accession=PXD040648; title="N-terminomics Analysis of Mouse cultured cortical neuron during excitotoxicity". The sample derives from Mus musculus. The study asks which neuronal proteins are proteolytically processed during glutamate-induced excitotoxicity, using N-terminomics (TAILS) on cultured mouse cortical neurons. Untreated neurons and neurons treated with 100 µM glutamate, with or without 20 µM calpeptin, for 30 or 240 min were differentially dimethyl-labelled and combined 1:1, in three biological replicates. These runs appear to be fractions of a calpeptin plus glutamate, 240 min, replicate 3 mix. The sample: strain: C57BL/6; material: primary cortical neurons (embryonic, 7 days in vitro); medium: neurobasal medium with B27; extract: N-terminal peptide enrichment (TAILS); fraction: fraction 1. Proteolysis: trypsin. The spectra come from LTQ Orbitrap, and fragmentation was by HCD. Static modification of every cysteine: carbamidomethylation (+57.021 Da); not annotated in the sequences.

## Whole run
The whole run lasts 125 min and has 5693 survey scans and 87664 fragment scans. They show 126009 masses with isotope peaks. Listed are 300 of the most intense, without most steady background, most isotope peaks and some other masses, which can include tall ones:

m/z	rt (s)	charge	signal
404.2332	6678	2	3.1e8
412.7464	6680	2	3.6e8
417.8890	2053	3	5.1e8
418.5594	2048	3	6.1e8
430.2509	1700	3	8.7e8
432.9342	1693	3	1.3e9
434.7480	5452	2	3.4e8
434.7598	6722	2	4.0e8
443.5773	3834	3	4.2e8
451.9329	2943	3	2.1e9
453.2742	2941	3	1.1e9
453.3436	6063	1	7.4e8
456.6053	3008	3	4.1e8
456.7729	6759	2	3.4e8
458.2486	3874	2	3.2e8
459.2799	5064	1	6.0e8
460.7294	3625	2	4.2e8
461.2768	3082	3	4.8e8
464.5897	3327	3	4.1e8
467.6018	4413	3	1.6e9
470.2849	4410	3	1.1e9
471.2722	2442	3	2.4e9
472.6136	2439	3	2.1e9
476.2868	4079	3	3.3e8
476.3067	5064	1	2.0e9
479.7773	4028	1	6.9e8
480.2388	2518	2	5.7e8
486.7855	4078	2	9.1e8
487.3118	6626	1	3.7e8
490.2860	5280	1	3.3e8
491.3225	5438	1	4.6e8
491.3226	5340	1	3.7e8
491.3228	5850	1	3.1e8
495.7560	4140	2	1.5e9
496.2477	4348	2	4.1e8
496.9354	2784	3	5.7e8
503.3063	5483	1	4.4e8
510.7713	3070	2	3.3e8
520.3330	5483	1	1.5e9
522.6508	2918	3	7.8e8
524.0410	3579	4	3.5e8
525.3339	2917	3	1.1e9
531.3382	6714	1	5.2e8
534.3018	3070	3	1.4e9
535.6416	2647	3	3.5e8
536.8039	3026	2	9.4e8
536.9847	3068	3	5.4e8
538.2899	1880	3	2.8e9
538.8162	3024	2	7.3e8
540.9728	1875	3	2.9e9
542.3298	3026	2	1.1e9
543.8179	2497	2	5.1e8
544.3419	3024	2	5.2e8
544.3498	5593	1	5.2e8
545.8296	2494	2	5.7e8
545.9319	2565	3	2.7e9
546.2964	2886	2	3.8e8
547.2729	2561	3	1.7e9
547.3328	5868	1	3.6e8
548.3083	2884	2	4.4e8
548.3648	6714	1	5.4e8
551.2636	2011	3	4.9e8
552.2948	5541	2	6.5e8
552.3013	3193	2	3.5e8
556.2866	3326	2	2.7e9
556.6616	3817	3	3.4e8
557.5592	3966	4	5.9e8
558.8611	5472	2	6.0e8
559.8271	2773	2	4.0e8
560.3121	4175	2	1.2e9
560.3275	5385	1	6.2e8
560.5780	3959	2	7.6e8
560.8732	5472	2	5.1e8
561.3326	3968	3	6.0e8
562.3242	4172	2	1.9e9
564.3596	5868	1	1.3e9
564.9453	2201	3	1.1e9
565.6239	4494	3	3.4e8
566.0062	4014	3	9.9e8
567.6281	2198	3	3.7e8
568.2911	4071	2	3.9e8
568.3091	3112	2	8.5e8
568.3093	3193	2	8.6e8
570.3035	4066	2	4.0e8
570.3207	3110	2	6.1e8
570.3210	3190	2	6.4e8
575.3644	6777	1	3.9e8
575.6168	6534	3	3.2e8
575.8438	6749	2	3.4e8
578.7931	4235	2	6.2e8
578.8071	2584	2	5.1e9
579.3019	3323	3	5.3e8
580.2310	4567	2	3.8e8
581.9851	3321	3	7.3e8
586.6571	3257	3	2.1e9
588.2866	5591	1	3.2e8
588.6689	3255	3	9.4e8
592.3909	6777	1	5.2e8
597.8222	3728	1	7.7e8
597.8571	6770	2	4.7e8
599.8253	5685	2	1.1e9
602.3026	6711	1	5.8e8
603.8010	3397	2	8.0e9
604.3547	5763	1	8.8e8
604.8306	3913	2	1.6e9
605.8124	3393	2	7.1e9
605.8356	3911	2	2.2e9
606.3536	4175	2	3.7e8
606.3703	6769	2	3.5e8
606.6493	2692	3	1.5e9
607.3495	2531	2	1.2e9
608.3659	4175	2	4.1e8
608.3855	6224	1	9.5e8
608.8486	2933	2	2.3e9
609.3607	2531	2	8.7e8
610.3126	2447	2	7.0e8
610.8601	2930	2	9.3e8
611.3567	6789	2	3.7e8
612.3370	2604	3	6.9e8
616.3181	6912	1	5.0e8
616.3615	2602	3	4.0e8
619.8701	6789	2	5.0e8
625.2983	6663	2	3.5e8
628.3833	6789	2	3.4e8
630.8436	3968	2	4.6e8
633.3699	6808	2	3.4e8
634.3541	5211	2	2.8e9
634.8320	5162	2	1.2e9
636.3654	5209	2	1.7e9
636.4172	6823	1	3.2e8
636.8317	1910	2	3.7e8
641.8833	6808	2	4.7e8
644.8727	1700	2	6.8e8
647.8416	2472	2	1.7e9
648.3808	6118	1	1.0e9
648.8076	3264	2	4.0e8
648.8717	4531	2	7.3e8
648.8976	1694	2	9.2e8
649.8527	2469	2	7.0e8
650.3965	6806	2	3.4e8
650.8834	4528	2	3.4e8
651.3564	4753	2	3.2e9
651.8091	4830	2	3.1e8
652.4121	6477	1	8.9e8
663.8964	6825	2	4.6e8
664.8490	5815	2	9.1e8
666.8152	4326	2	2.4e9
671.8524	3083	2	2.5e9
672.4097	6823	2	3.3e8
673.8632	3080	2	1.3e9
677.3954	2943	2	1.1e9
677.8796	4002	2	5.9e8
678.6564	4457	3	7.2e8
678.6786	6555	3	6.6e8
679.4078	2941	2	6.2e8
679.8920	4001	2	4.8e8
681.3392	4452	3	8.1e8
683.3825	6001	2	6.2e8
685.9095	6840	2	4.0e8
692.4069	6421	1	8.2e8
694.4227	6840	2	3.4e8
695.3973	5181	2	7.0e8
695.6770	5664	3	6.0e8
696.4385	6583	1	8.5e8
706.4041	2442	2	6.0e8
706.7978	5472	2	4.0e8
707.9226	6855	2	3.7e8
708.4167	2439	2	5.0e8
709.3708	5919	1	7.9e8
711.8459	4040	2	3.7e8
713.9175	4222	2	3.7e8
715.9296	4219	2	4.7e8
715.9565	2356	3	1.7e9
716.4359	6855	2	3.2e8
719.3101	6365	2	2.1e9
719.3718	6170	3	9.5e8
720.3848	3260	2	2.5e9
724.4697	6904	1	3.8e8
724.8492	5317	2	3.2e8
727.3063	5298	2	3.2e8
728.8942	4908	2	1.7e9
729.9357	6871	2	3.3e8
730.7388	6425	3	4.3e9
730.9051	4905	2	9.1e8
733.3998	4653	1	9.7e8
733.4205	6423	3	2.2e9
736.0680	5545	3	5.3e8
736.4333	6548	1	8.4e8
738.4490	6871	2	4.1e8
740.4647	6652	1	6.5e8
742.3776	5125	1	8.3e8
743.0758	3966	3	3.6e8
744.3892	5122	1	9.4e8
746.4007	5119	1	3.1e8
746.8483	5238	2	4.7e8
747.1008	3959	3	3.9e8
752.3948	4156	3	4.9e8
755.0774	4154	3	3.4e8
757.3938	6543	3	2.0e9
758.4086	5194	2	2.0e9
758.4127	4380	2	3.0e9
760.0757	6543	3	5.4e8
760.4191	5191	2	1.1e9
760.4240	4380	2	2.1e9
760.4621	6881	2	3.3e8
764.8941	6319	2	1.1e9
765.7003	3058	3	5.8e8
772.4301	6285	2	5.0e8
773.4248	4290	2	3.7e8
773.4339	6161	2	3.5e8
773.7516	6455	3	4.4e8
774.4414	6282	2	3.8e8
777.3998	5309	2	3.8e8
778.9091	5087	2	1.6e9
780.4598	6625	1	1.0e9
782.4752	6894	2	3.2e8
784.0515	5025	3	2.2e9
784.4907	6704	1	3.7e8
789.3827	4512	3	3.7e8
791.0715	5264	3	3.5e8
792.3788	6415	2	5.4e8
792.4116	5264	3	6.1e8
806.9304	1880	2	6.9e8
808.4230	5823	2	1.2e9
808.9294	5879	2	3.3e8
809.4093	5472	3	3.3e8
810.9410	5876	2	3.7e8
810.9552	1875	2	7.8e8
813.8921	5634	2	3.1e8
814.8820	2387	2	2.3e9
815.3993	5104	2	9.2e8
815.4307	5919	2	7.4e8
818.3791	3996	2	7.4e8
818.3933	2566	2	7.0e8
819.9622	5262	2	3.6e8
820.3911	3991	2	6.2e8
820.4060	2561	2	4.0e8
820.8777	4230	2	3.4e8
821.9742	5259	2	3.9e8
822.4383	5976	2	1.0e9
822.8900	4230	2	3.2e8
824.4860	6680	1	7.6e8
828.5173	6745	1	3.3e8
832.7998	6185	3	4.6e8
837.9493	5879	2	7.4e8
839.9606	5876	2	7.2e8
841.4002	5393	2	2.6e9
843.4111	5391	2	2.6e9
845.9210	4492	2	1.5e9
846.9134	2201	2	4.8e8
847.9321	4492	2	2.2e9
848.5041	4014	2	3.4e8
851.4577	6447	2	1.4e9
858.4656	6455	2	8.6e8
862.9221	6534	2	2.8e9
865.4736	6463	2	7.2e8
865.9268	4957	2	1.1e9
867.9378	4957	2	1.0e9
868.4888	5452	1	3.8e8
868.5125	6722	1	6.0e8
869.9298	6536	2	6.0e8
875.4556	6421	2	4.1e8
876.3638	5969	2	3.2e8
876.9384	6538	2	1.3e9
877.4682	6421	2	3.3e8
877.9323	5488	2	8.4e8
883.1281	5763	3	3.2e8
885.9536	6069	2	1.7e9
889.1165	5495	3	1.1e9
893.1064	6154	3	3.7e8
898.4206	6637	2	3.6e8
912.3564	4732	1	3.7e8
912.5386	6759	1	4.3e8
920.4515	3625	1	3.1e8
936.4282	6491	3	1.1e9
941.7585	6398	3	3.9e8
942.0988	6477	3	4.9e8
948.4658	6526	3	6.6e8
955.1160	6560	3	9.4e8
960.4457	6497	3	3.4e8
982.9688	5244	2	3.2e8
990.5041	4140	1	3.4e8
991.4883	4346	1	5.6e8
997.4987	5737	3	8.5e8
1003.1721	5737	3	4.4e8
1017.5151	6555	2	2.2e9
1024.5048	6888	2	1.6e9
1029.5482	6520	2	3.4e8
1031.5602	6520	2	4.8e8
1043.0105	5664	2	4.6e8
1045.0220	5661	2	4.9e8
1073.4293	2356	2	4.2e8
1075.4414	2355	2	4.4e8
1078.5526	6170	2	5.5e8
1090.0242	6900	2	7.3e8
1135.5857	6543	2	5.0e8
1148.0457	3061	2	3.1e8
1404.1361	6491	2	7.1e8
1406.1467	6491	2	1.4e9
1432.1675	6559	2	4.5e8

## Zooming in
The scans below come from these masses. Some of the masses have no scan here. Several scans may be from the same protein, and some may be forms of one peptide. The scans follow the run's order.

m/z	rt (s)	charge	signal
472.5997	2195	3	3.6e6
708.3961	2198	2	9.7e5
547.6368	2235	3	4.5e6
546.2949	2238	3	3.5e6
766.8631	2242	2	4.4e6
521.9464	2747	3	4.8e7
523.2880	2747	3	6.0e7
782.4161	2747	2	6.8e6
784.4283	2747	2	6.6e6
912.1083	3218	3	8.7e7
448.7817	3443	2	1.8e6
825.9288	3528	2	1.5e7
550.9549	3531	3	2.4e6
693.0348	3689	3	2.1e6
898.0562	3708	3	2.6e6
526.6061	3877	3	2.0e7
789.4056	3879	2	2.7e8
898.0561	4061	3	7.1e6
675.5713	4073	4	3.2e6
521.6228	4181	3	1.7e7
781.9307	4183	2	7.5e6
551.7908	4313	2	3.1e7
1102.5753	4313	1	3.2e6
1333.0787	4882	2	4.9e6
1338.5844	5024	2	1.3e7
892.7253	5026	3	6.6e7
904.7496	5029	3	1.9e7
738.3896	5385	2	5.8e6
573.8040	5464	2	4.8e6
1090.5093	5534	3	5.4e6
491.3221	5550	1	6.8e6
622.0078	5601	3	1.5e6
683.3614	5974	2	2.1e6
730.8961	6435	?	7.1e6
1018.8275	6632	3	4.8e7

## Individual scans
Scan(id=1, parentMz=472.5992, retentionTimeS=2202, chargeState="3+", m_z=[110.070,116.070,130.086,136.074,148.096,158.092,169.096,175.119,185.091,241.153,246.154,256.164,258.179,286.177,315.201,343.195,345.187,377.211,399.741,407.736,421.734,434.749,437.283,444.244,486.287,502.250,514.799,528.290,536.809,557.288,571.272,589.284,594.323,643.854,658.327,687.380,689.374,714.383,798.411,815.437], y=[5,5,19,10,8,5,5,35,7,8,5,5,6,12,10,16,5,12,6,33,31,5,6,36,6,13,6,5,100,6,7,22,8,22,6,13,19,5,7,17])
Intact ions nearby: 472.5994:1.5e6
Possible peptides:
- [Dimethyl]-TVDTK[Dimethyl]QAQELAR [0.90]
Source protein: Isoform 2B of GTPase KRas (Kras, P32883-2) (or a close relative)
Fragment annotation:
175.119  y1
246.154  y2
687.380  y6
815.437  y7
486.287  y8²⁺
536.809  y9²⁺
594.323  y10²⁺
643.854  y11²⁺
130.086  b1
158.092  y1-NH3
798.411  y7-NH3
528.290  y9-NH3²⁺
258.179  int TK[Dimethyl]

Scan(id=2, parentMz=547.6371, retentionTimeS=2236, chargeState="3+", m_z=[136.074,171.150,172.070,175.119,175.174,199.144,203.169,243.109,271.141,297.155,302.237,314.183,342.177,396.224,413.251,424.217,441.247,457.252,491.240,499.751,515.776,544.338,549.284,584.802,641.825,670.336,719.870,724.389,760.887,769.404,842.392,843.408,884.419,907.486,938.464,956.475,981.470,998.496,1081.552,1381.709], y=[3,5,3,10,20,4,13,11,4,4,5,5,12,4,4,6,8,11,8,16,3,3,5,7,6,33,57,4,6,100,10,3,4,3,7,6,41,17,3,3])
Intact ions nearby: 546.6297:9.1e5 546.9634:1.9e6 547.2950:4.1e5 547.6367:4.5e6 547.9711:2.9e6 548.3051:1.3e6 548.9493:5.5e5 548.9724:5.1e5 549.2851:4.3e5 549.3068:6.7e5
Possible peptides:
- [Dimethyl:2H(4)]-AVVGNAVPCGARPGGAR [0.90]
Source protein: Endoplasmic reticulum transmembrane helix translocase (Atp13a1, Q9EPE9)
Fragment annotation:
175.119  y1
457.252  y5
998.496  y10
499.751  y10²⁺
549.284  y11²⁺
584.802  y12²⁺
641.825  y13²⁺
670.336  y14²⁺
719.870  y15²⁺
769.404  y16²⁺
203.169  b2
302.237  b3
544.338  b6
724.389  y8-NH3
884.419  y9-NH3
981.470  y10-NH3
491.240  y10-NH3²⁺
760.887  y16-NH3²⁺
175.174  a2
171.150  int VV-CO
172.070  int GN
199.144  int VV
243.109  int GNA
271.141  int VGN
342.177  int VGNA

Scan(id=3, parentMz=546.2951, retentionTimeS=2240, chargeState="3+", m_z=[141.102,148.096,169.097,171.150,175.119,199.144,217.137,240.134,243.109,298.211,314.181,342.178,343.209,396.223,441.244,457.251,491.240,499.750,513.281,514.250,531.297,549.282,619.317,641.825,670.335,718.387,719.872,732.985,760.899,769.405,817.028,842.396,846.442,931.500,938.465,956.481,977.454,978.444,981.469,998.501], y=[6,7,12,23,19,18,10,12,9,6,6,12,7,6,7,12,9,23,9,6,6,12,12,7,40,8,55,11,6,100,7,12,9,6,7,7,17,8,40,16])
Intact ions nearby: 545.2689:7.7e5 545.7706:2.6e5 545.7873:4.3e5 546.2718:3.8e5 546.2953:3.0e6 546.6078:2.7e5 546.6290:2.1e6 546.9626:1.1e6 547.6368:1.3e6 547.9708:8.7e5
Against scan 2, this peptide measures about 4.03 Da lighter. Recurring here: scan 2's y5, y10, y10²⁺, y11²⁺, y13²⁺, y14²⁺, y15²⁺ and y16²⁺. Moved by the same mass: scan 2's b2 to 199.144, b3 to 298.211.
Possible peptides:
- [Dimethyl]-AVVGNAVPCGARPGGAR [0.90]
Source protein: Endoplasmic reticulum transmembrane helix translocase (Atp13a1, Q9EPE9)
Fragment annotation:
175.119  y1
457.251  y5
998.501  y10
499.750  y10²⁺
549.282  y11²⁺
641.825  y13²⁺
670.335  y14²⁺
719.872  y15²⁺
769.405  y16²⁺
199.144  b2
298.211  b3
981.469  y10-NH3
491.240  y10-NH3²⁺
171.150  a2
243.109  int GNA
342.178  int VGNA

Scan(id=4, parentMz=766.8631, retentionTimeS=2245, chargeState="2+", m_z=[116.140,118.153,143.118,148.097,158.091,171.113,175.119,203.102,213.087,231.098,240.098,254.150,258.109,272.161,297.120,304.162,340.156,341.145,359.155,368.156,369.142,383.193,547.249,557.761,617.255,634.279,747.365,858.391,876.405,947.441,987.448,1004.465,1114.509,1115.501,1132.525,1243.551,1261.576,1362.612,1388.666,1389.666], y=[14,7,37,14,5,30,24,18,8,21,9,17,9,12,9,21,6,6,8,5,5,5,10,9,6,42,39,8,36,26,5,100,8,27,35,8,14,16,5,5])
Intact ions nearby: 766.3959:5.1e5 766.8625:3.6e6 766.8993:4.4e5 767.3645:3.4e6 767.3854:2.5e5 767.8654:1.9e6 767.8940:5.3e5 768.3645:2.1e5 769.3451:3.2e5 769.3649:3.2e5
Possible peptides:
- AVTEQGAELSNEER [0.99]
Source protein: 14-3-3 protein theta (Ywhaq, P68254)
Fragment annotation:
175.119  y1
304.162  y2
547.249  y4
634.279  y5
747.365  y6
876.405  y7
947.441  y8
1004.465  y9
1132.525  y10
1261.576  y11
1362.612  y12
171.113  b2
272.161  b3
158.091  y1-NH3
617.255  y5-NH3
858.391  y7-H2O
987.448  y9-NH3
1114.509  y10-H2O
1115.501  y10-NH3
557.761  y10-H2O²⁺
1243.551  y11-H2O
254.150  b3-H2O
383.193  b4-H2O
143.118  a2
203.102  int TE-CO
213.087  int TE-H2O
231.098  int TE
240.098  int EQ-H2O
258.109  int EQ
341.145  int TEQ-H2O
359.155  int TEQ

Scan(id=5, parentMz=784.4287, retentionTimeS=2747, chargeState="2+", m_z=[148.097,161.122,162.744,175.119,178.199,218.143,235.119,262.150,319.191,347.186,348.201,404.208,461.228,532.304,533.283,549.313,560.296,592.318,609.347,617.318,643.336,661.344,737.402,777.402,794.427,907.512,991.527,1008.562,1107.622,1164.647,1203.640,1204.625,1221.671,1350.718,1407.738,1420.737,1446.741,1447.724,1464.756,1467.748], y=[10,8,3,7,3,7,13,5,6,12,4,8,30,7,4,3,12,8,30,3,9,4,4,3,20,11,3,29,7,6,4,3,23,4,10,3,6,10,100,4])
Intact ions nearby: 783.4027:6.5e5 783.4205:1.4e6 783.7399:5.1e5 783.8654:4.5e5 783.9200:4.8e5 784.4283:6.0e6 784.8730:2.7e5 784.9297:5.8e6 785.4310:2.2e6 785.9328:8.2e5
Possible peptides:
- [Dimethyl:2H(4)]-AGGEGGVTLGQPHLSR [0.90]
Source protein: Eukaryotic translation initiation factor 2 subunit 3, X-linked (Eif2s3x, Q9Z0N1)
Fragment annotation:
175.119  y1
262.150  y2
609.347  y5
737.402  y6
794.427  y7
907.512  y8
1008.562  y9
1107.622  y10
1164.647  y11
1221.671  y12
1350.718  y13
1407.738  y14
1464.756  y15
161.122  b2
218.143  b3
347.186  b4
404.208  b5
461.228  b6
560.296  b7
661.344  b8
592.318  y5-NH3
777.402  y7-NH3
991.527  y9-NH3
1446.741  y15-H2O
1447.724  y15-NH3
643.336  b8-H2O
319.191  a4
532.304  a7
235.119  int PH
348.201  int PHL

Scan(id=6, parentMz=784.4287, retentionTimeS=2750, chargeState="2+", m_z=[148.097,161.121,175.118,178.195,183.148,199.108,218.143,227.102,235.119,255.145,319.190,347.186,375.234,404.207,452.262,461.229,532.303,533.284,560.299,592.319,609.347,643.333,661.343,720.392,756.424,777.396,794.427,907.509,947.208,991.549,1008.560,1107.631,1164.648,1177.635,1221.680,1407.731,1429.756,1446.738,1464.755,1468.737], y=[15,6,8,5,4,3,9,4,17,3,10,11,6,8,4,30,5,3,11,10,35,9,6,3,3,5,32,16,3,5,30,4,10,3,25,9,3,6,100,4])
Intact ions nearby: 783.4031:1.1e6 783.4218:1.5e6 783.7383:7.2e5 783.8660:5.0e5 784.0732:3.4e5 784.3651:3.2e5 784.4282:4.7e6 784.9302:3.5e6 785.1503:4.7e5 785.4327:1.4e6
Same precursor as scan 5 and at about the same time. The peaks in common include that scan's y7, y8, y9, y10, y11, y12, y14 and y15.
Possible peptides:
- [Dimethyl:2H(4)]-AGGEGGVTLGQPHLSR [0.90]
Source protein: Eukaryotic translation initiation factor 2 subunit 3, X-linked (Eif2s3x, Q9Z0N1)
Fragment annotation:
175.118  y1
375.234  y3
609.347  y5
794.427  y7
907.509  y8
1008.560  y9
1107.631  y10
1164.648  y11
1221.680  y12
1407.731  y14
1464.755  y15
161.121  b2
218.143  b3
347.186  b4
404.207  b5
461.229  b6
560.299  b7
661.343  b8
592.319  y5-NH3
777.396  y7-NH3
1446.738  y15-H2O
643.333  b8-H2O
756.424  b9-H2O
319.190  a4
532.303  a7
235.119  int PH

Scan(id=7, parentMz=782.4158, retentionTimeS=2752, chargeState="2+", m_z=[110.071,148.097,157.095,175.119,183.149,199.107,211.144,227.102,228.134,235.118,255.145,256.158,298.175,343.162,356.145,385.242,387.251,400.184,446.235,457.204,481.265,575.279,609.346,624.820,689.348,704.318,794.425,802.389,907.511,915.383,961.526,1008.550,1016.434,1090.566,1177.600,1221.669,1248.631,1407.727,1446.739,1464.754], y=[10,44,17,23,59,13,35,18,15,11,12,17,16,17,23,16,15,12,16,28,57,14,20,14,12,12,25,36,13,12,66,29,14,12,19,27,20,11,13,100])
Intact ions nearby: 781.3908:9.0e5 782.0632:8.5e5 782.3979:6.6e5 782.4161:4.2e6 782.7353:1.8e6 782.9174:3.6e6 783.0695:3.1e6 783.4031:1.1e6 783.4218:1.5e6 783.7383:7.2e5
Compared with scan 5, this peptide measures about 4.03 Da lighter. Recurring here: that scan's y1, y5, y7, y8, y9, y12, y14 and y15. Shifted by that mass: that scan's b2 to 157.095, b4 to 343.162, b5 to 400.184, b6 to 457.204.
Possible peptides:
- [Dimethyl]-AGGEGGVTLGQPHLSR [0.90]
Source protein: Eukaryotic translation initiation factor 2 subunit 3, X-linked (Eif2s3x, Q9Z0N1)
Fragment annotation:
175.119  y1
609.346  y5
794.425  y7
907.511  y8
1008.550  y9
1221.669  y12
1407.727  y14
1464.754  y15
157.095  b2
343.162  b4
400.184  b5
457.204  b6
1446.739  y15-H2O
110.071  H immonium

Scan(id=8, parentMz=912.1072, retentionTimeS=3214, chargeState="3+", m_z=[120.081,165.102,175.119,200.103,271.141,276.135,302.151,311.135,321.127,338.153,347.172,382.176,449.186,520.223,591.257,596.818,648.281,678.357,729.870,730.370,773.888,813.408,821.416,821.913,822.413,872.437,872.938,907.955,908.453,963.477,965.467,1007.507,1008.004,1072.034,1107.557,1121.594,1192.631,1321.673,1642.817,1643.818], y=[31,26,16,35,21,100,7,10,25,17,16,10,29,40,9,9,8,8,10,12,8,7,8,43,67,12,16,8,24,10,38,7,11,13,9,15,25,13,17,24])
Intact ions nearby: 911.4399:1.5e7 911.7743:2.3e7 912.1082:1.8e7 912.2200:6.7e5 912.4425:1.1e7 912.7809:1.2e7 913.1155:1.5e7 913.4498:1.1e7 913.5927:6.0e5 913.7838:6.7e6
Possible peptides:
- [Dimethyl]-M[Oxidation]FQAAGAAQATPSHEAK[Dimethyl]GSSGSSTVQR [0.40]
Source protein: LIM domain-containing protein 2 (Limd2, Q8BGB5), if the peptide is right
Fragment annotation:
175.119  y1
821.416  y8
908.453  y9
965.467  y10
1121.594  y11
1192.631  y12
596.818  y12²⁺
1321.673  y13
729.870  y14²⁺
1642.817  y16
821.913  y16²⁺
872.437  y17²⁺
907.955  y18²⁺
1007.507  y20²⁺
963.477  y19-NH3²⁺
200.103  int AAG
271.141  int QAA
347.172  int FQA
678.357  int PSHEAK[Dimethyl]
120.081  F immonium
730.370  y14²⁺ isotope
822.413  y16²⁺ isotope
872.938  y17²⁺ isotope
1008.004  y20²⁺ isotope
1643.818  y16 isotope

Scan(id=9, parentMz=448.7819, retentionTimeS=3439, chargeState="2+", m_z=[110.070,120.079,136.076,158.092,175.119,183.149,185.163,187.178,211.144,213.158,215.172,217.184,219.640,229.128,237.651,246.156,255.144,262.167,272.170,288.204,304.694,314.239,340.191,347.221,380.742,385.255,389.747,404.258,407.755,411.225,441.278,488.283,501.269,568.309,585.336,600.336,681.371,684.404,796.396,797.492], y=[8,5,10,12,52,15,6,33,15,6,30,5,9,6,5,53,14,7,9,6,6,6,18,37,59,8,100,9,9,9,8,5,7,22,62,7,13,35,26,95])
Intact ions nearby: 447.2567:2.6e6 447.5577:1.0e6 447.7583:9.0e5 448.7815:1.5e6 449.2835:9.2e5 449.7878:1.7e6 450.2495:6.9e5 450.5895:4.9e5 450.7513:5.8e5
Possible peptides:
- [Dimethyl]-AIVPLEAR [0.90]
Source protein: Transcription elongation regulator 1 (Tcerg1, Q8CGF7)
Fragment annotation:
175.119  y1
246.156  y2
488.283  y4
585.336  y5
684.404  y6
797.492  y7
213.158  b2
158.092  y1-NH3
229.128  y2-NH3
568.309  y5-NH3
185.163  a2
183.149  int PL-CO
211.144  int PL
411.225  int PLEA

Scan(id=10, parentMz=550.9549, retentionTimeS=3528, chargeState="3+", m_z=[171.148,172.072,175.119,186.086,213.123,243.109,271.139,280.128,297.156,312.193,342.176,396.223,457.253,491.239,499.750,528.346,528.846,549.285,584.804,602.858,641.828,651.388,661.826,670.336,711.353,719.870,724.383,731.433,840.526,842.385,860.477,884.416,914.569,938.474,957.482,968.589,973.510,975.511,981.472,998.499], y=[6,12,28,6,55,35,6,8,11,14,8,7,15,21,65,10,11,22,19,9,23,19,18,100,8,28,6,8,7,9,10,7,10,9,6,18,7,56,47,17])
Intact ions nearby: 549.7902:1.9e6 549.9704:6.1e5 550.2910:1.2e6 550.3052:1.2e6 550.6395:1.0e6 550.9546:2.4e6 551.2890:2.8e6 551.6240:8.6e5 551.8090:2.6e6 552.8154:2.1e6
Relative to scan 2, the neutral mass is about 9.95 Da heavier. Shared peaks include scan 2's y5, y10, y10²⁺, y11²⁺, y12²⁺, y13²⁺, y14²⁺ and y15²⁺. Shifted by that mass: that scan's b2 to 213.123, b3 to 312.193.
Possible peptides:
- [Acetyl]-AVVGNAVPCGARPGGAR [0.99]
Source protein: Endoplasmic reticulum transmembrane helix translocase (Atp13a1, Q9EPE9)
Fragment annotation:
175.119  y1
457.253  y5
998.499  y10
499.750  y10²⁺
549.285  y11²⁺
584.804  y12²⁺
641.828  y13²⁺
670.336  y14²⁺
719.870  y15²⁺
213.123  b2
312.193  b3
724.383  y8-NH3
884.416  y9-NH3
981.472  y10-NH3
491.239  y10-NH3²⁺
661.826  y14-NH3²⁺
711.353  y15-NH3²⁺
172.072  int GN
186.086  int NA
243.109  int GNA
271.139  int VGN
342.176  int VGNA

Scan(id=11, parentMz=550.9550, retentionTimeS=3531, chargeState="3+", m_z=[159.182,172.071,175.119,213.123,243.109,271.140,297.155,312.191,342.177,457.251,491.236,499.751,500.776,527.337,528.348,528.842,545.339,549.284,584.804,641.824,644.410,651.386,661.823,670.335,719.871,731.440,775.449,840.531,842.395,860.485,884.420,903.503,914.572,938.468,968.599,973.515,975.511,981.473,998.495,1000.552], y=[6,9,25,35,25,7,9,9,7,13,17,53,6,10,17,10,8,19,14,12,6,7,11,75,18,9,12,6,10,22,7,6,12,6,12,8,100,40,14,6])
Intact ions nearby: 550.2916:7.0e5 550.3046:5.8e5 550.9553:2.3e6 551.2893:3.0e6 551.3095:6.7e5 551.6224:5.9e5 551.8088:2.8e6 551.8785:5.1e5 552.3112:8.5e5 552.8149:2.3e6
The same precursor as scan 10 and at about the same time. The peaks in common include that scan's y5, y10, y10²⁺, y11²⁺, y12²⁺, y13²⁺, y14²⁺ and y15²⁺.
Possible peptides:
- [Acetyl]-AVVGNAVPCGARPGGAR [0.99]
Source protein: Endoplasmic reticulum transmembrane helix translocase (Atp13a1, Q9EPE9)
Fragment annotation:
175.119  y1
457.251  y5
998.495  y10
499.751  y10²⁺
549.284  y11²⁺
584.804  y12²⁺
641.824  y13²⁺
670.335  y14²⁺
719.871  y15²⁺
213.123  b2
312.191  b3
884.420  y9-NH3
981.473  y10-NH3
491.236  y10-NH3²⁺
661.823  y14-NH3²⁺
172.071  int GN
243.109  int GNA
271.140  int VGN
342.177  int VGNA

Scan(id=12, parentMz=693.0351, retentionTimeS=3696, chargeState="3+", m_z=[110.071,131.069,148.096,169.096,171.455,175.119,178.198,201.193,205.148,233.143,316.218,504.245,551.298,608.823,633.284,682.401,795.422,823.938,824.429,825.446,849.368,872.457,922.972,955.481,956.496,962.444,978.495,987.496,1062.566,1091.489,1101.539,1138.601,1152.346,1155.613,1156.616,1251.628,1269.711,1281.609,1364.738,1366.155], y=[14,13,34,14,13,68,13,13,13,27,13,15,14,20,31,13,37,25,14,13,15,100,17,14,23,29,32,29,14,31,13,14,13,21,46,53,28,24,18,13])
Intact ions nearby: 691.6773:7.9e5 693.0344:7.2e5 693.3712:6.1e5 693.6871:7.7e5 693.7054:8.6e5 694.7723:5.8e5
Possible peptides:
- [Dimethyl:2H(4)]-AETPGPQIK[Dimethyl:2H(4)]ELTDEEAER [0.90]
Source protein: Nuclear migration protein nudC (Nudc, O35685)
Fragment annotation:
175.119  y1
504.245  y4
633.284  y5
849.368  y7
962.444  y8
1091.489  y9
1251.628  y10
1364.738  y11
795.422  y13²⁺
823.938  y14²⁺
872.457  y15²⁺
922.972  y16²⁺
987.496  y17²⁺
233.143  b2
978.495  y17-H2O²⁺
205.148  a2

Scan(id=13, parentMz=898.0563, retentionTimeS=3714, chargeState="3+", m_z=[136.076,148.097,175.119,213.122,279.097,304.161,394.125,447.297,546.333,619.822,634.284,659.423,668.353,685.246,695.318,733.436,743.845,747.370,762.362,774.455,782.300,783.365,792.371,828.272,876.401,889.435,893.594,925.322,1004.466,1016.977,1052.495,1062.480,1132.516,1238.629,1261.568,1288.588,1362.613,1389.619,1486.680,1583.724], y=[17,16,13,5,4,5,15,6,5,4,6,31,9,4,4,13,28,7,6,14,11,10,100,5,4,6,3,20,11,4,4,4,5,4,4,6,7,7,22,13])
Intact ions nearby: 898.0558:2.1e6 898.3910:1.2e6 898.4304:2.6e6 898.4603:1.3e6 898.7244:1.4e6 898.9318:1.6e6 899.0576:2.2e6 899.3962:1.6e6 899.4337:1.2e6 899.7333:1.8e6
Possible peptides: unassigned

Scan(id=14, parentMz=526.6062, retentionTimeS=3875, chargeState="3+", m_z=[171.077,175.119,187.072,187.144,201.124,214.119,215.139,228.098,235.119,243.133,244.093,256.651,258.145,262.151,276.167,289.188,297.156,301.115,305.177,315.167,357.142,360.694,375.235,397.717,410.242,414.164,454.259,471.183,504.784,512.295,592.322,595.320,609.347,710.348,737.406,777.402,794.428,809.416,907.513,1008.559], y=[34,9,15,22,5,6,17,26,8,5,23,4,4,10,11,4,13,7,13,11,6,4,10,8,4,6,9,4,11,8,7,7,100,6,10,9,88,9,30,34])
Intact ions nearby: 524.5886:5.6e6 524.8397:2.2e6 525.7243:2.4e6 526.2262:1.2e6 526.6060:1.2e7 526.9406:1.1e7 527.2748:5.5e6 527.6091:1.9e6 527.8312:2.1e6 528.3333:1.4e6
Compared with scan 5, the neutral mass is about 9.95 Da heavier. Recurring here: scan 5's y1, y2, y5, y6, y7, y8 and y9. Shifted by that mass: that scan's b2 to 171.077, b3 to 228.098, b4 to 357.142, b5 to 414.164, b6 to 471.183.
Possible peptides:
- [Acetyl]-AGGEGGVTLGQPHLSR [0.99]
Source protein: Eukaryotic translation initiation factor 2 subunit 3, X-linked (Eif2s3x, Q9Z0N1)
Fragment annotation:
175.119  y1
262.151  y2
375.235  y3
512.295  y4
256.651  y4²⁺
609.347  y5
305.177  y5²⁺
737.406  y6
794.428  y7
397.717  y7²⁺
907.513  y8
454.259  y8²⁺
1008.559  y9
504.784  y9²⁺
171.077  b2
228.098  b3
357.142  b4
414.164  b5
471.183  b6
592.322  y5-NH3
360.694  y6-NH3²⁺
777.402  y7-NH3
187.072  int GE
187.144  int TL-CO
201.124  int VT
214.119  int GGV
215.139  int TL
235.119  int PH
244.093  int GGE
258.145  int GVT
301.115  int GGEG
315.167  int GGVT

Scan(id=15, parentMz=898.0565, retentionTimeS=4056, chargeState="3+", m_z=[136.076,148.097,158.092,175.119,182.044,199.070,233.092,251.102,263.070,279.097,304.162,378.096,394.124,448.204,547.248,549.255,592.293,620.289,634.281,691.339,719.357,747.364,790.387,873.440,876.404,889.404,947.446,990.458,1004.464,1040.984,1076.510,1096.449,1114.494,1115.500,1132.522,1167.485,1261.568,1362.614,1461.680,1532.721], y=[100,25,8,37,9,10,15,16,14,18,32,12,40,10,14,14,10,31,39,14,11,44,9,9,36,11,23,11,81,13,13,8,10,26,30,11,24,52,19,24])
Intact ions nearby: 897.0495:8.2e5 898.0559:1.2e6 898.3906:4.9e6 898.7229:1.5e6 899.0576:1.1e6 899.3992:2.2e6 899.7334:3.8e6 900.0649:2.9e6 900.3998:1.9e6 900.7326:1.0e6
Relative to scan 4, this peptide measures about 1159.44 Da heavier. Recurring here: scan 4's y5, y6, y7, y8, y9, y10, y11 and y12.
Possible peptides:
- YDDM[Oxidation]ATCMK[Dimethyl]AVTEQGAELSNEER [0.90]
Source protein: 14-3-3 protein theta (Ywhaq, P68254)
Fragment annotation:
175.119  y1
304.162  y2
547.248  y4
634.281  y5
747.364  y6
876.404  y7
947.446  y8
1004.464  y9
1132.522  y10
1261.568  y11
1362.614  y12
1461.680  y13
1532.721  y14
990.458  y17²⁺
1040.984  y18²⁺
1076.510  y19²⁺
279.097  b2
394.124  b3
158.092  y1-NH3
1115.500  y10-NH3
1096.449  b9-CH4SO
1167.485  b10-CH4SO
251.102  a2
263.070  int DM[Oxidation]
378.096  int DDM[Oxidation]
448.204  int CMK[Dimethyl]
549.255  int TCMK[Dimethyl]
136.076  Y immonium

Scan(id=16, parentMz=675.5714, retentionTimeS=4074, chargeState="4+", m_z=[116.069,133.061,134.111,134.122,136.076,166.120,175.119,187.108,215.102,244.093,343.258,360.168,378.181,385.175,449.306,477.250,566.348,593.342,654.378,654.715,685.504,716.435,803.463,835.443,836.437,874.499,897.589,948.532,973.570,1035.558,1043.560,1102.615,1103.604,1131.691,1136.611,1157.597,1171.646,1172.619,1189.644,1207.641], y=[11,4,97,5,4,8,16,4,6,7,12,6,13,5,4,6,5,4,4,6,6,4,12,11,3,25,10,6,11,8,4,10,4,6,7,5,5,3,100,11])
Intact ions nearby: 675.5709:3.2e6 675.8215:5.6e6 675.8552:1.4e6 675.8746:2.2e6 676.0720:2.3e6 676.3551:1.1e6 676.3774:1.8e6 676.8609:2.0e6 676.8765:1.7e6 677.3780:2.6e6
Possible peptides:
- DQAGEYECSAENDVSFPDVK[Dimethyl]K[Dimethyl]VR [0.40]
Source protein: Neuronal growth regulator 1 (Negr1, Q80Z24), if the peptide is right
Fragment annotation:
175.119  y1
685.504  y5
343.258  y5²⁺
897.589  y7
1131.691  y9
566.348  y9²⁺
244.093  b2
136.076  Y immonium

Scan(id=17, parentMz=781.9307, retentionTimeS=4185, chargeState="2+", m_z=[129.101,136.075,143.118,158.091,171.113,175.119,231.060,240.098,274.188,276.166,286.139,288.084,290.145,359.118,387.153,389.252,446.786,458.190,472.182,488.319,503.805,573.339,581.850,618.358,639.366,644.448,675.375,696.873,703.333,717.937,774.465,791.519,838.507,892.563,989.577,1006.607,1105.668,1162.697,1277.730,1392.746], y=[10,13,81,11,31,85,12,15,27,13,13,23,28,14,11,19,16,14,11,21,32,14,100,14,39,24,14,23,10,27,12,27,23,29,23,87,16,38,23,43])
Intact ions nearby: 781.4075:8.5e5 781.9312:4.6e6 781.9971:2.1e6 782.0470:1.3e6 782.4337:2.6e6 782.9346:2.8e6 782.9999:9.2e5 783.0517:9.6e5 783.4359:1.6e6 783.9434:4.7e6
Possible peptides:
- AVDDGVNTFK[Dimethyl]VLTR [0.90]
Source protein: T-complex protein 1 subunit theta (Cct8, P42932)
Fragment annotation:
175.119  y1
276.166  y2
389.252  y3
488.319  y4
644.448  y5
791.519  y6
892.563  y7
446.786  y7²⁺
1006.607  y8
503.805  y8²⁺
1105.668  y9
1162.697  y10
581.850  y10²⁺
1277.730  y11
639.366  y11²⁺
1392.746  y12
696.873  y12²⁺
171.113  b2
286.139  b3
458.190  b5
158.091  y1-NH3
989.577  y8-NH3
573.339  y10-NH3²⁺
143.118  a2
231.060  int DD
288.084  int DDG
387.153  int VDDG

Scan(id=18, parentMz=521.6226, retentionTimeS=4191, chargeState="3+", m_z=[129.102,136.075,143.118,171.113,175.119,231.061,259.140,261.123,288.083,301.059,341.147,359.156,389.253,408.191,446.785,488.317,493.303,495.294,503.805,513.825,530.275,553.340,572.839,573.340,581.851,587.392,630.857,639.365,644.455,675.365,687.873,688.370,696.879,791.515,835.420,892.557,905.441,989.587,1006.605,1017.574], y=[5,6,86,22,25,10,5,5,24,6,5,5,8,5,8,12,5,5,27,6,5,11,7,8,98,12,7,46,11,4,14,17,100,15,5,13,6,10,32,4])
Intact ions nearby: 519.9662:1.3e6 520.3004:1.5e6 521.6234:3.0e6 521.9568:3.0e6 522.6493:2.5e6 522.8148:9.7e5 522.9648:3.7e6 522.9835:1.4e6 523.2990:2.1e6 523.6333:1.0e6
The same neutral mass as scan 17, in a different charge state and at about the same time. Shared peaks include that scan's y6, y7, y7²⁺, y8, y8²⁺, y10²⁺, y11²⁺ and y12²⁺.
Possible peptides:
- AVDDGVNTFK[Dimethyl]VLTR [0.90]
Source protein: T-complex protein 1 subunit theta (Cct8, P42932)
Fragment annotation:
175.119  y1
389.253  y3
488.317  y4
791.515  y6
892.557  y7
446.785  y7²⁺
1006.605  y8
503.805  y8²⁺
553.340  y9²⁺
581.851  y10²⁺
639.365  y11²⁺
696.879  y12²⁺
171.113  b2
259.140  y2-NH3
989.587  y8-NH3
495.294  y8-NH3²⁺
573.340  y10-NH3²⁺
630.857  y11-NH3²⁺
687.873  y12-H2O²⁺
688.370  y12-NH3²⁺
143.118  a2
231.061  int DD
288.083  int DDG

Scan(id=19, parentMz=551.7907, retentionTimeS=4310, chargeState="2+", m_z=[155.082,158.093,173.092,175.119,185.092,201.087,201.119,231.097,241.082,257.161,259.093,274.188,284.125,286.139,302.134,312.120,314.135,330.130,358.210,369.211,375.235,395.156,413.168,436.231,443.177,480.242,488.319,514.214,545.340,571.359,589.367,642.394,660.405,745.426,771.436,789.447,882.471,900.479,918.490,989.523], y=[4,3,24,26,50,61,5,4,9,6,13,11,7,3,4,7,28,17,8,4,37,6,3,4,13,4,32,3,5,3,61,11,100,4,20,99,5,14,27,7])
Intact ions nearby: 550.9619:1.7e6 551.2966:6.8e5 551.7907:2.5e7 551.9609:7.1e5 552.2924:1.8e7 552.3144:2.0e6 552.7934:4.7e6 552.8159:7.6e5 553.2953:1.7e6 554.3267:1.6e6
Possible peptides:
- [Acetyl]-AAEEATLTVR [0.99]
Source protein: UPF0538 protein C2orf76 homolog (Q9CRW3)
Fragment annotation:
175.119  y1
274.188  y2
375.235  y3
488.319  y4
589.367  y5
660.405  y6
789.447  y7
918.490  y8
989.523  y9
185.092  b2
314.135  b3
443.177  b4
514.214  b5
158.093  y1-NH3
257.161  y2-NH3
358.210  y3-NH3
571.359  y5-H2O
642.394  y6-H2O
771.436  y7-H2O
900.479  y8-H2O
286.139  a3
155.082  int AT-H2O
173.092  int AT
201.087  int AE
231.097  int EE-CO
241.082  int EE-H2O
259.093  int EE
284.125  int EAT-H2O
302.134  int EAT
312.120  int AEE-H2O
330.130  int AEE

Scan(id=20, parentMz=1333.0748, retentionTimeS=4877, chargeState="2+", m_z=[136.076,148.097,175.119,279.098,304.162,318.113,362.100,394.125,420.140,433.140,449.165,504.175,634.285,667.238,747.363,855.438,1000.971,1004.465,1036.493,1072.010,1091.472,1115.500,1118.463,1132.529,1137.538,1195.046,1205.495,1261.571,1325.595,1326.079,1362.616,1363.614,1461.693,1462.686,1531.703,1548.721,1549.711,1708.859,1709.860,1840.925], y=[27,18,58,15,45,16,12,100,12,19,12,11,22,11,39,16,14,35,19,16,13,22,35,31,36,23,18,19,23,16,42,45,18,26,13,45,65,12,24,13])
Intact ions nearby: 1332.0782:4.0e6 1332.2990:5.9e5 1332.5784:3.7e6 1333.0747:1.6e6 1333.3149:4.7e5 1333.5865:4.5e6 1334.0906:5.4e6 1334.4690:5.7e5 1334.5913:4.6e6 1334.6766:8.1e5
Possible peptides:
- YDDMATCM[Oxidation]KAVTEQGAELSNEER via the M+1 peak [0.70]
- YDDM[Oxidation]ATCMKAVTEQGAELSNEER via the M+1 peak [0.20]
These differ only in where the modification sits.
Source protein: 14-3-3 protein theta (Ywhaq, P68254)
Fragment annotation, assuming the first:
175.119  y1
304.162  y2
634.285  y5
747.363  y6
1004.465  y9
1132.529  y10
1261.571  y11
1362.616  y12
1461.693  y13
279.098  b2
394.125  b3
1115.500  y10-NH3
318.113  int DMA
362.100  int DDM
433.140  int DDMA
136.076  Y immonium
1363.614  y12 isotope
1462.686  y13 isotope

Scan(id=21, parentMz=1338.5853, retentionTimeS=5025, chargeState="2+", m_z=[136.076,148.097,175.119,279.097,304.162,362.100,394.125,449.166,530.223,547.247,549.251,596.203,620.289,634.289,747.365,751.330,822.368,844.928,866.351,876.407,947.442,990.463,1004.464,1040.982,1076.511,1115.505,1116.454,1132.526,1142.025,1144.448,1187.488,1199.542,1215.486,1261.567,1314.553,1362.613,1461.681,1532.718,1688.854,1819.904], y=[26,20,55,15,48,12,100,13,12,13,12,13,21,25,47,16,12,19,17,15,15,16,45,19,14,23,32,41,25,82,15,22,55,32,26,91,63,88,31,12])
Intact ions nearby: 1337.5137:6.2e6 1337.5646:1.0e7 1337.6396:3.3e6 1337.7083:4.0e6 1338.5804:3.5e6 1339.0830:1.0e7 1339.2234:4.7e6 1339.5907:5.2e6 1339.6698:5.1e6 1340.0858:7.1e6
Against scan 15, the neutral mass is about 15.99 Da lighter. Recurring here: scan 15's y10, y11, y12, y13, y14, y17²⁺, y18²⁺ and y19²⁺.
Possible peptides:
- YDDMATCMK[Dimethyl]AVTEQGAELSNEER [0.90]
Source protein: 14-3-3 protein theta (Ywhaq, P68254)
Fragment annotation:
175.119  y1
304.162  y2
547.247  y4
747.365  y6
876.407  y7
947.442  y8
1004.464  y9
1132.526  y10
1261.567  y11
1362.613  y12
1461.681  y13
1532.718  y14
1688.854  y15
844.928  y15²⁺
990.463  y17²⁺
1040.982  y18²⁺
1076.511  y19²⁺
1142.025  y20²⁺
1199.542  y21²⁺
279.097  b2
394.125  b3
596.203  b5
1144.448  b9
1215.486  b10
1314.553  b11
530.223  y4-NH3
1115.505  y10-NH3
1116.454  a9
1187.488  a10
362.100  int DDM
549.251  int TCMK[Dimethyl]
136.076  Y immonium

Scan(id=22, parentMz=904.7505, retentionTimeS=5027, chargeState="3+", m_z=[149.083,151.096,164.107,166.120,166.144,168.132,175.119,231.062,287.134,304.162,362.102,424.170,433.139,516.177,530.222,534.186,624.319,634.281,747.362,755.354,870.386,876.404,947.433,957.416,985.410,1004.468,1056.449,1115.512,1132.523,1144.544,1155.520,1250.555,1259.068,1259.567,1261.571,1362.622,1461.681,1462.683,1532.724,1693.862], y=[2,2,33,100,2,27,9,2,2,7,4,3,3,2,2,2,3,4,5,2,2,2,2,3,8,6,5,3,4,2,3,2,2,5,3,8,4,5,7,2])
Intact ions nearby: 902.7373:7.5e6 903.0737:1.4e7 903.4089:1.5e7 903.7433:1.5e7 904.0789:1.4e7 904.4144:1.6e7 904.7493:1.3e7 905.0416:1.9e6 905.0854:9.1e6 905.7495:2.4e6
Against scan 21, this peptide measures about 36.07 Da heavier. The peaks in common include that scan's y6, y7, y9, y10, y11, y12, y13 and y14.
Possible peptides:
- [Dimethyl:2H(4)]-YDDMATCMK[Dimethyl:2H(4)]AVTEQGAELSNEER [0.90]
Source protein: 14-3-3 protein theta (Ywhaq, P68254)
Fragment annotation:
175.119  y1
304.162  y2
634.281  y5
747.362  y6
876.404  y7
1004.468  y9
1132.523  y10
1261.571  y11
1362.622  y12
1461.681  y13
1532.724  y14
1259.068  y22²⁺
287.134  y2-NH3
530.222  y4-NH3
1250.555  y22-NH3²⁺
168.132  a1
362.102  int DDM
433.139  int DDMA
1259.567  y22²⁺ isotope
1462.683  y13 isotope

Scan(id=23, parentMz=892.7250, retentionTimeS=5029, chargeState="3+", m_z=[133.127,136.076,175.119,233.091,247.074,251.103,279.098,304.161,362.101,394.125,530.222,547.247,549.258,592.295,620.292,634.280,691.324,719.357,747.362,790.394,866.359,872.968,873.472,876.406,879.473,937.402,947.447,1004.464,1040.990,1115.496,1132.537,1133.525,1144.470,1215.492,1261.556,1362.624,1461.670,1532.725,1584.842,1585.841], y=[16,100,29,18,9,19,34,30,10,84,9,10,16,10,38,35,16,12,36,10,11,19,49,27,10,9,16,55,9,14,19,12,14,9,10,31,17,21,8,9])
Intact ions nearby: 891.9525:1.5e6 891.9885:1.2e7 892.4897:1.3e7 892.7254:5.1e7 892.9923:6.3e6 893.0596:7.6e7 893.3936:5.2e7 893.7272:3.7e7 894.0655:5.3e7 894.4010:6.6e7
The same neutral mass as scan 21, at another charge and at about the same time. Shared peaks include that scan's y8, y9, y10, y11, y12, y13, y14 and y18²⁺.
Possible peptides:
- YDDMATCMK[Dimethyl]AVTEQGAELSNEER [0.85]
Source protein: 14-3-3 protein theta (Ywhaq, P68254)
Fragment annotation:
175.119  y1
304.161  y2
547.247  y4
634.280  y5
747.362  y6
876.406  y7
947.447  y8
1004.464  y9
1132.537  y10
1261.556  y11
1362.624  y12
1461.670  y13
1532.725  y14
1040.990  y18²⁺
279.098  b2
394.125  b3
1215.492  b10
530.222  y4-NH3
1115.496  y10-NH3
1133.525  y20-NH3²⁺
251.103  a2
247.074  int DM
362.101  int DDM
136.076  Y immonium

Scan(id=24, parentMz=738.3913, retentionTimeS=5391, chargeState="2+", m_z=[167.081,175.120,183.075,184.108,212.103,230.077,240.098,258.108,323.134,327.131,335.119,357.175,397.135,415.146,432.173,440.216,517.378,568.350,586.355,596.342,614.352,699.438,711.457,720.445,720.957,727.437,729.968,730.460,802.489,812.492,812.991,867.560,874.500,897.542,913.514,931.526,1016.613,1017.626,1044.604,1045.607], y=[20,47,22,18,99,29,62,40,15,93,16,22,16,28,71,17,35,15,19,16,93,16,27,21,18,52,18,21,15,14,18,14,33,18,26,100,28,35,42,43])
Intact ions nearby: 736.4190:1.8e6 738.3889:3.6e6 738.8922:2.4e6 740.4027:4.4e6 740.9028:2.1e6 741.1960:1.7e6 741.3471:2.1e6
Possible peptides:
- EAGTVK[Dimethyl]LFGLPNDS [0.90]
Source protein: THO complex subunit 3 (Thoc3, Q8VE80)
Fragment annotation:
335.119  y3
432.173  y4
258.108  b3
614.352  b6
727.437  b7
874.500  b8
931.526  b9
1044.604  b10
415.146  y4-NH3
183.075  b2-H2O
240.098  b3-H2O
440.216  b5-H2O
596.342  b6-H2O
913.514  b9-H2O
586.355  a6
699.438  a7
1016.613  a10
184.108  int PN-CO
212.103  int PN
230.077  int ND
327.131  int PND
1045.607  b10 isotope

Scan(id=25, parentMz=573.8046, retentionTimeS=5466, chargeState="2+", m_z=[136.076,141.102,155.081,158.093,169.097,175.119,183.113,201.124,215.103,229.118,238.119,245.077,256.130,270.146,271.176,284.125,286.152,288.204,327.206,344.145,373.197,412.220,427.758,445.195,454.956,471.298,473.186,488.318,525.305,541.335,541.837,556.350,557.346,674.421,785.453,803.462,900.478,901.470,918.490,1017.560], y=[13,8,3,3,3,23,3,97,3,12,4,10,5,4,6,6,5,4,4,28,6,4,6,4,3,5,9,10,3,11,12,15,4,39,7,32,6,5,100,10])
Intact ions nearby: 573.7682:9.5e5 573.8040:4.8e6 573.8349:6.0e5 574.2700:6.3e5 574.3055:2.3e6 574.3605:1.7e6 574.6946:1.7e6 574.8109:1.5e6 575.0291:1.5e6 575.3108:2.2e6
Possible peptides: unknown

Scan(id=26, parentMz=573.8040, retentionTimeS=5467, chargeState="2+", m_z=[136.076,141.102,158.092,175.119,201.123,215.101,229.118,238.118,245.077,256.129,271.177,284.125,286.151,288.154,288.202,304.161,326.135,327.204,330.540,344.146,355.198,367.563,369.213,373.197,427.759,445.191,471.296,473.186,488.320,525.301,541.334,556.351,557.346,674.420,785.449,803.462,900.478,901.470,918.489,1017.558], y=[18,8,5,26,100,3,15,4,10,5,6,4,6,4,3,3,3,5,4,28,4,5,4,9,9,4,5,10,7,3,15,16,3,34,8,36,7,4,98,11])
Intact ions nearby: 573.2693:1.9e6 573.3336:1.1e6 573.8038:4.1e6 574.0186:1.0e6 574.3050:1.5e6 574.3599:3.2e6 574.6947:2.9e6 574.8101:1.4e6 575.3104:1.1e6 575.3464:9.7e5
Possible peptides: no reliable match

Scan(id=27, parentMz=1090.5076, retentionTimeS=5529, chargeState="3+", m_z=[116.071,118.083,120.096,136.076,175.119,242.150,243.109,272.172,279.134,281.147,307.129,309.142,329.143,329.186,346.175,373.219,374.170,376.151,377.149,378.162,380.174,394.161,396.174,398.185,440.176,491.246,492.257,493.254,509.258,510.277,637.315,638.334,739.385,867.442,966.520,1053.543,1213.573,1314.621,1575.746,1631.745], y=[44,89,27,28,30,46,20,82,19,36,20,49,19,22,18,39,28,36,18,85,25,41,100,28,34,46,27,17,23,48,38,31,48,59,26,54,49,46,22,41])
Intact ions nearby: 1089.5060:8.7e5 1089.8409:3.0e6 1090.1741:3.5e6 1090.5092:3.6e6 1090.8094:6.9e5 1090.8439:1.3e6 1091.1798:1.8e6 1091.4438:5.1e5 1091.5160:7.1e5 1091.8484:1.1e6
Possible peptides:
- [Dimethyl:2H(4)]-DYSLQIQNVDVTDDGPYTCSVQTQHTPR [0.40]
Source protein: Neuronal growth regulator 1 (Negr1, Q80Z24), if the peptide is right
Fragment annotation:
175.119  y1
272.172  y2
373.219  y3
510.277  y4
638.334  y5
739.385  y6
867.442  y7
1053.543  y9
1213.573  y10
1314.621  y11
1631.745  y14
398.185  b3
380.174  b3-H2O
493.254  b4-H2O
120.096  a1
242.150  int LQ
243.109  int QN
329.143  int NVD
136.076  Y immonium

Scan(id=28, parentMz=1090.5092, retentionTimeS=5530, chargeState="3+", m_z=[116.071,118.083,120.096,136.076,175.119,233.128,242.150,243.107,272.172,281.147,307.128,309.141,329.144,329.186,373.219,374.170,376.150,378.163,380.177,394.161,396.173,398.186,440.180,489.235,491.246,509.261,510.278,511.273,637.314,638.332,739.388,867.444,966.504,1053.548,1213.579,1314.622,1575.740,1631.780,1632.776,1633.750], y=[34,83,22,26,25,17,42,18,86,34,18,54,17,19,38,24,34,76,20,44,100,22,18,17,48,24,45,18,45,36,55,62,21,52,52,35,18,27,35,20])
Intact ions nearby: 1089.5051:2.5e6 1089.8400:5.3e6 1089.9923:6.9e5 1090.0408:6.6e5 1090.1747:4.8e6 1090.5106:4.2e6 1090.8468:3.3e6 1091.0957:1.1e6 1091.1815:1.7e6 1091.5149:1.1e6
Possible peptides:
- [Dimethyl:2H(4)]-DYSLQIQNVDVTDDGPYTCSVQTQHTPR [0.90]
Source protein: Neuronal growth regulator 1 (Negr1, Q80Z24)
Fragment annotation:
175.119  y1
272.172  y2
373.219  y3
510.278  y4
638.332  y5
739.388  y6
867.444  y7
966.504  y8
1053.548  y9
1213.579  y10
1314.622  y11
1631.780  y14
398.186  b3
511.273  b4
380.177  b3-H2O
120.096  a1
242.150  int LQ
243.107  int QN
329.144  int NVD
136.076  Y immonium
1632.776  y14 isotope

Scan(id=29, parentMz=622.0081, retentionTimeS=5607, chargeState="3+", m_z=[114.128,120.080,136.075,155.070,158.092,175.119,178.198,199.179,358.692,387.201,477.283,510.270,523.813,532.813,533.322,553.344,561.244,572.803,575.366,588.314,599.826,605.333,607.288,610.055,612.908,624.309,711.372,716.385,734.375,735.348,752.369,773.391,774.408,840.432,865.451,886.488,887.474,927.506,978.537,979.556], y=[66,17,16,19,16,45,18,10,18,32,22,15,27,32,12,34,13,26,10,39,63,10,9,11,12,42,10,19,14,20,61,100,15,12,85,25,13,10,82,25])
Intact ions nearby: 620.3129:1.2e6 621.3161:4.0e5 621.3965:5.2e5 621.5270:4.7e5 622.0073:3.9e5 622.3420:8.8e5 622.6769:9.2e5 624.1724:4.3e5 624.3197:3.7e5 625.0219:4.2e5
Possible peptides:
- [Dimethyl]-LFNGQQGIIIQNFSTR [0.90]
Source protein: Neuronal growth regulator 1 (Negr1, Q80Z24)
Fragment annotation:
175.119  y1
510.270  y4
624.309  y5
752.369  y6
865.451  y7
978.537  y8
588.314  b5
716.385  b6
773.391  b7
886.488  b8
158.092  y1-NH3
607.288  y5-NH3
735.348  y6-NH3
114.128  a1
120.080  F immonium

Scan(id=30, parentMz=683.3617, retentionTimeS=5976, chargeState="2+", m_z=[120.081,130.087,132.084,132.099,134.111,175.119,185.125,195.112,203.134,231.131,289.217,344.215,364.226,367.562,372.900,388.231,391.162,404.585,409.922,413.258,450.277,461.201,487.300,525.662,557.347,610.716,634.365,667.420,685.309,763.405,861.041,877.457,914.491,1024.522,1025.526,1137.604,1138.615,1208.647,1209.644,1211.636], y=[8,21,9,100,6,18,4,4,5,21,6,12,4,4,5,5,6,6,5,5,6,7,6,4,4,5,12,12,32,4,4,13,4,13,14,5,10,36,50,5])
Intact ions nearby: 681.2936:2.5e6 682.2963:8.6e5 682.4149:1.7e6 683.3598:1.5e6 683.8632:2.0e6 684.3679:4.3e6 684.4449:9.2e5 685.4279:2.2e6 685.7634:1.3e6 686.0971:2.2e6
Possible peptides:
- [Dimethyl]-EALFNEFVAAAR [0.90]
Source protein: Transcription elongation regulator 1 (Tcerg1, Q8CGF7)
Fragment annotation:
175.119  y1
388.231  y4
487.300  y5
634.365  y6
763.405  y7
877.457  y8
1024.522  y9
1137.604  y10
1208.647  y11
130.087  a1
391.162  int FNE
120.081  F immonium
1025.526  y9 isotope
1209.644  y11 isotope

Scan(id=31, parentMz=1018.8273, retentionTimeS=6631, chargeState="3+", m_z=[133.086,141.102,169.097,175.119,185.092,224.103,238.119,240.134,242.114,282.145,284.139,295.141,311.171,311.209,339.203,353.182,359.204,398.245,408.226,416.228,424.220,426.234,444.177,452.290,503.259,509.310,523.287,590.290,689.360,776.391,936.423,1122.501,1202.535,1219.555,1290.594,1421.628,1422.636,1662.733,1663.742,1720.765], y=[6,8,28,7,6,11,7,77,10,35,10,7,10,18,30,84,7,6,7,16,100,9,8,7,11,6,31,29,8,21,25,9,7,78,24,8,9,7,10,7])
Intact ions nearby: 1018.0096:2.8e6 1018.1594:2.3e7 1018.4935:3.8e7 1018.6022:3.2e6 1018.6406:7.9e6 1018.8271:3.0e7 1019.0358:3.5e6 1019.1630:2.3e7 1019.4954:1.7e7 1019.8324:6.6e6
Possible peptides:
- [Dimethyl]-AAPAAVLGPSALGQSGPGSM[Oxidation]APWCSVSSGPSR [0.35]
Source protein: THO complex subunit 3 (Thoc3, Q8VE80), if the peptide is right
Fragment annotation:
175.119  y1
359.204  y3
416.228  y4
503.259  y5
590.290  y6
689.360  y7
776.391  y8
936.423  y9
1122.501  y10
1219.555  y11
1290.594  y12
339.203  b4
509.310  b6
1202.535  y11-NH3
311.209  a4
224.103  int GPS-H2O
240.134  int APA
242.114  int GPS
311.171  int APAA
426.234  int PSALG
452.290  int PAAVL

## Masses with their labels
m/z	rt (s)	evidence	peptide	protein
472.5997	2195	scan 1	[Dimethyl]-TVDTK[Dimethyl]QAQELAR	Kras (or a close relative)
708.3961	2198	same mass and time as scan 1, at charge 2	[Dimethyl]-TVDTK[Dimethyl]QAQELAR	Kras (or a close relative)
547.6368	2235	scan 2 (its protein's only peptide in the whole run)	[Dimethyl:2H(4)]-AVVGNAVPCGARPGGAR	Atp13a1 (rests on one peptide)
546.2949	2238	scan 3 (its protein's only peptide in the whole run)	[Dimethyl]-AVVGNAVPCGARPGGAR	Atp13a1 (rests on one peptide)
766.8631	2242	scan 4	AVTEQGAELSNEER	Ywhaq
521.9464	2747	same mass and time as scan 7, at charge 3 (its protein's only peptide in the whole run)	[Dimethyl]-AGGEGGVTLGQPHLSR	Eif2s3x (rests on one peptide)
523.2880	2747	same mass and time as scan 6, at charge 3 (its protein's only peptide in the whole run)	[Dimethyl:2H(4)]-AGGEGGVTLGQPHLSR	Eif2s3x (rests on one peptide)
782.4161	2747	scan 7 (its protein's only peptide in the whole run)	[Dimethyl]-AGGEGGVTLGQPHLSR	Eif2s3x (rests on one peptide)
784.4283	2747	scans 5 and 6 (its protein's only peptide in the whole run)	[Dimethyl:2H(4)]-AGGEGGVTLGQPHLSR	Eif2s3x (rests on one peptide)
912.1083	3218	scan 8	[Dimethyl]-M[Oxidation]FQAAGAAQATPSHEAK[Dimethyl]GSSGSSTVQR (only a guess)	Limd2, if the peptide is right
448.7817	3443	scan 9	[Dimethyl]-AIVPLEAR	Tcerg1
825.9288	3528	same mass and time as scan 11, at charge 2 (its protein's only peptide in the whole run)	[Acetyl]-AVVGNAVPCGARPGGAR	Atp13a1 (rests on one peptide)
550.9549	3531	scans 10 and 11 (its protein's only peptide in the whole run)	[Acetyl]-AVVGNAVPCGARPGGAR	Atp13a1 (rests on one peptide)
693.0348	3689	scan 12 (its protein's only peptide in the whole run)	[Dimethyl:2H(4)]-AETPGPQIK[Dimethyl:2H(4)]ELTDEEAER	Nudc (rests on one peptide)
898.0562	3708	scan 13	unassigned	-
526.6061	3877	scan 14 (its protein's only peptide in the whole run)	[Acetyl]-AGGEGGVTLGQPHLSR	Eif2s3x (rests on one peptide)
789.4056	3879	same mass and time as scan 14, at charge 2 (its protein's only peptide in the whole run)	[Acetyl]-AGGEGGVTLGQPHLSR	Eif2s3x (rests on one peptide)
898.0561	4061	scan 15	YDDM[Oxidation]ATCMK[Dimethyl]AVTEQGAELSNEER	Ywhaq
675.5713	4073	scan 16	DQAGEYECSAENDVSFPDVK[Dimethyl]K[Dimethyl]VR (only a guess)	Negr1, if the peptide is right
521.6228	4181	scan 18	AVDDGVNTFK[Dimethyl]VLTR	Cct8
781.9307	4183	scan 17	AVDDGVNTFK[Dimethyl]VLTR	Cct8
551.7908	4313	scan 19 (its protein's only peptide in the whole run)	[Acetyl]-AAEEATLTVR	UPF0538 protein C2orf76 homolog (Q9CRW3) (rests on one peptide)
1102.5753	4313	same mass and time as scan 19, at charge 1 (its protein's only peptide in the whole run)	[Acetyl]-AAEEATLTVR	UPF0538 protein C2orf76 homolog (Q9CRW3) (rests on one peptide)
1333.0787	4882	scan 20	YDDMATCM[Oxidation]KAVTEQGAELSNEER via the M+1 peak (site uncertain)	Ywhaq
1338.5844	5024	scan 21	YDDMATCMK[Dimethyl]AVTEQGAELSNEER	Ywhaq
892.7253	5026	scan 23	YDDMATCMK[Dimethyl]AVTEQGAELSNEER	Ywhaq
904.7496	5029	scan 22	[Dimethyl:2H(4)]-YDDMATCMK[Dimethyl:2H(4)]AVTEQGAELSNEER	Ywhaq
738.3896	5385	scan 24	EAGTVK[Dimethyl]LFGLPNDS	Thoc3
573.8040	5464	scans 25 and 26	unassigned	-
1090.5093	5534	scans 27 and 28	[Dimethyl:2H(4)]-DYSLQIQNVDVTDDGPYTCSVQTQHTPR	Negr1
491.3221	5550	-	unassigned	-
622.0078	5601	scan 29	[Dimethyl]-LFNGQQGIIIQNFSTR	Negr1
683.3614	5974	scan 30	[Dimethyl]-EALFNEFVAAAR	Tcerg1
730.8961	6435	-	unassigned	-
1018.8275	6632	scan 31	[Dimethyl]-AAPAAVLGPSALGQSGPGSM[Oxidation]APWCSVSSGPSR (only a guess)	Thoc3, if the peptide is right

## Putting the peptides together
- Scans 4, 15, 20, 21, 22 and 23: 2 peptides of 14-3-3 protein theta (Ywhaq, P68254). These scans cover residues 19-41 of its 245 residues.
- Scans 9 and 30: 2 peptides of Transcription elongation regulator 1 (Tcerg1, Q8CGF7). These scans cover residues 657-664 and 772-783 of its 1100 residues.
- Scans 28 and 29: 2 peptides of Neuronal growth regulator 1 (Negr1, Q80Z24). These scans cover residues 94-121 and 258-273 of its 348 residues. Scans 16 and 27 may belong here too.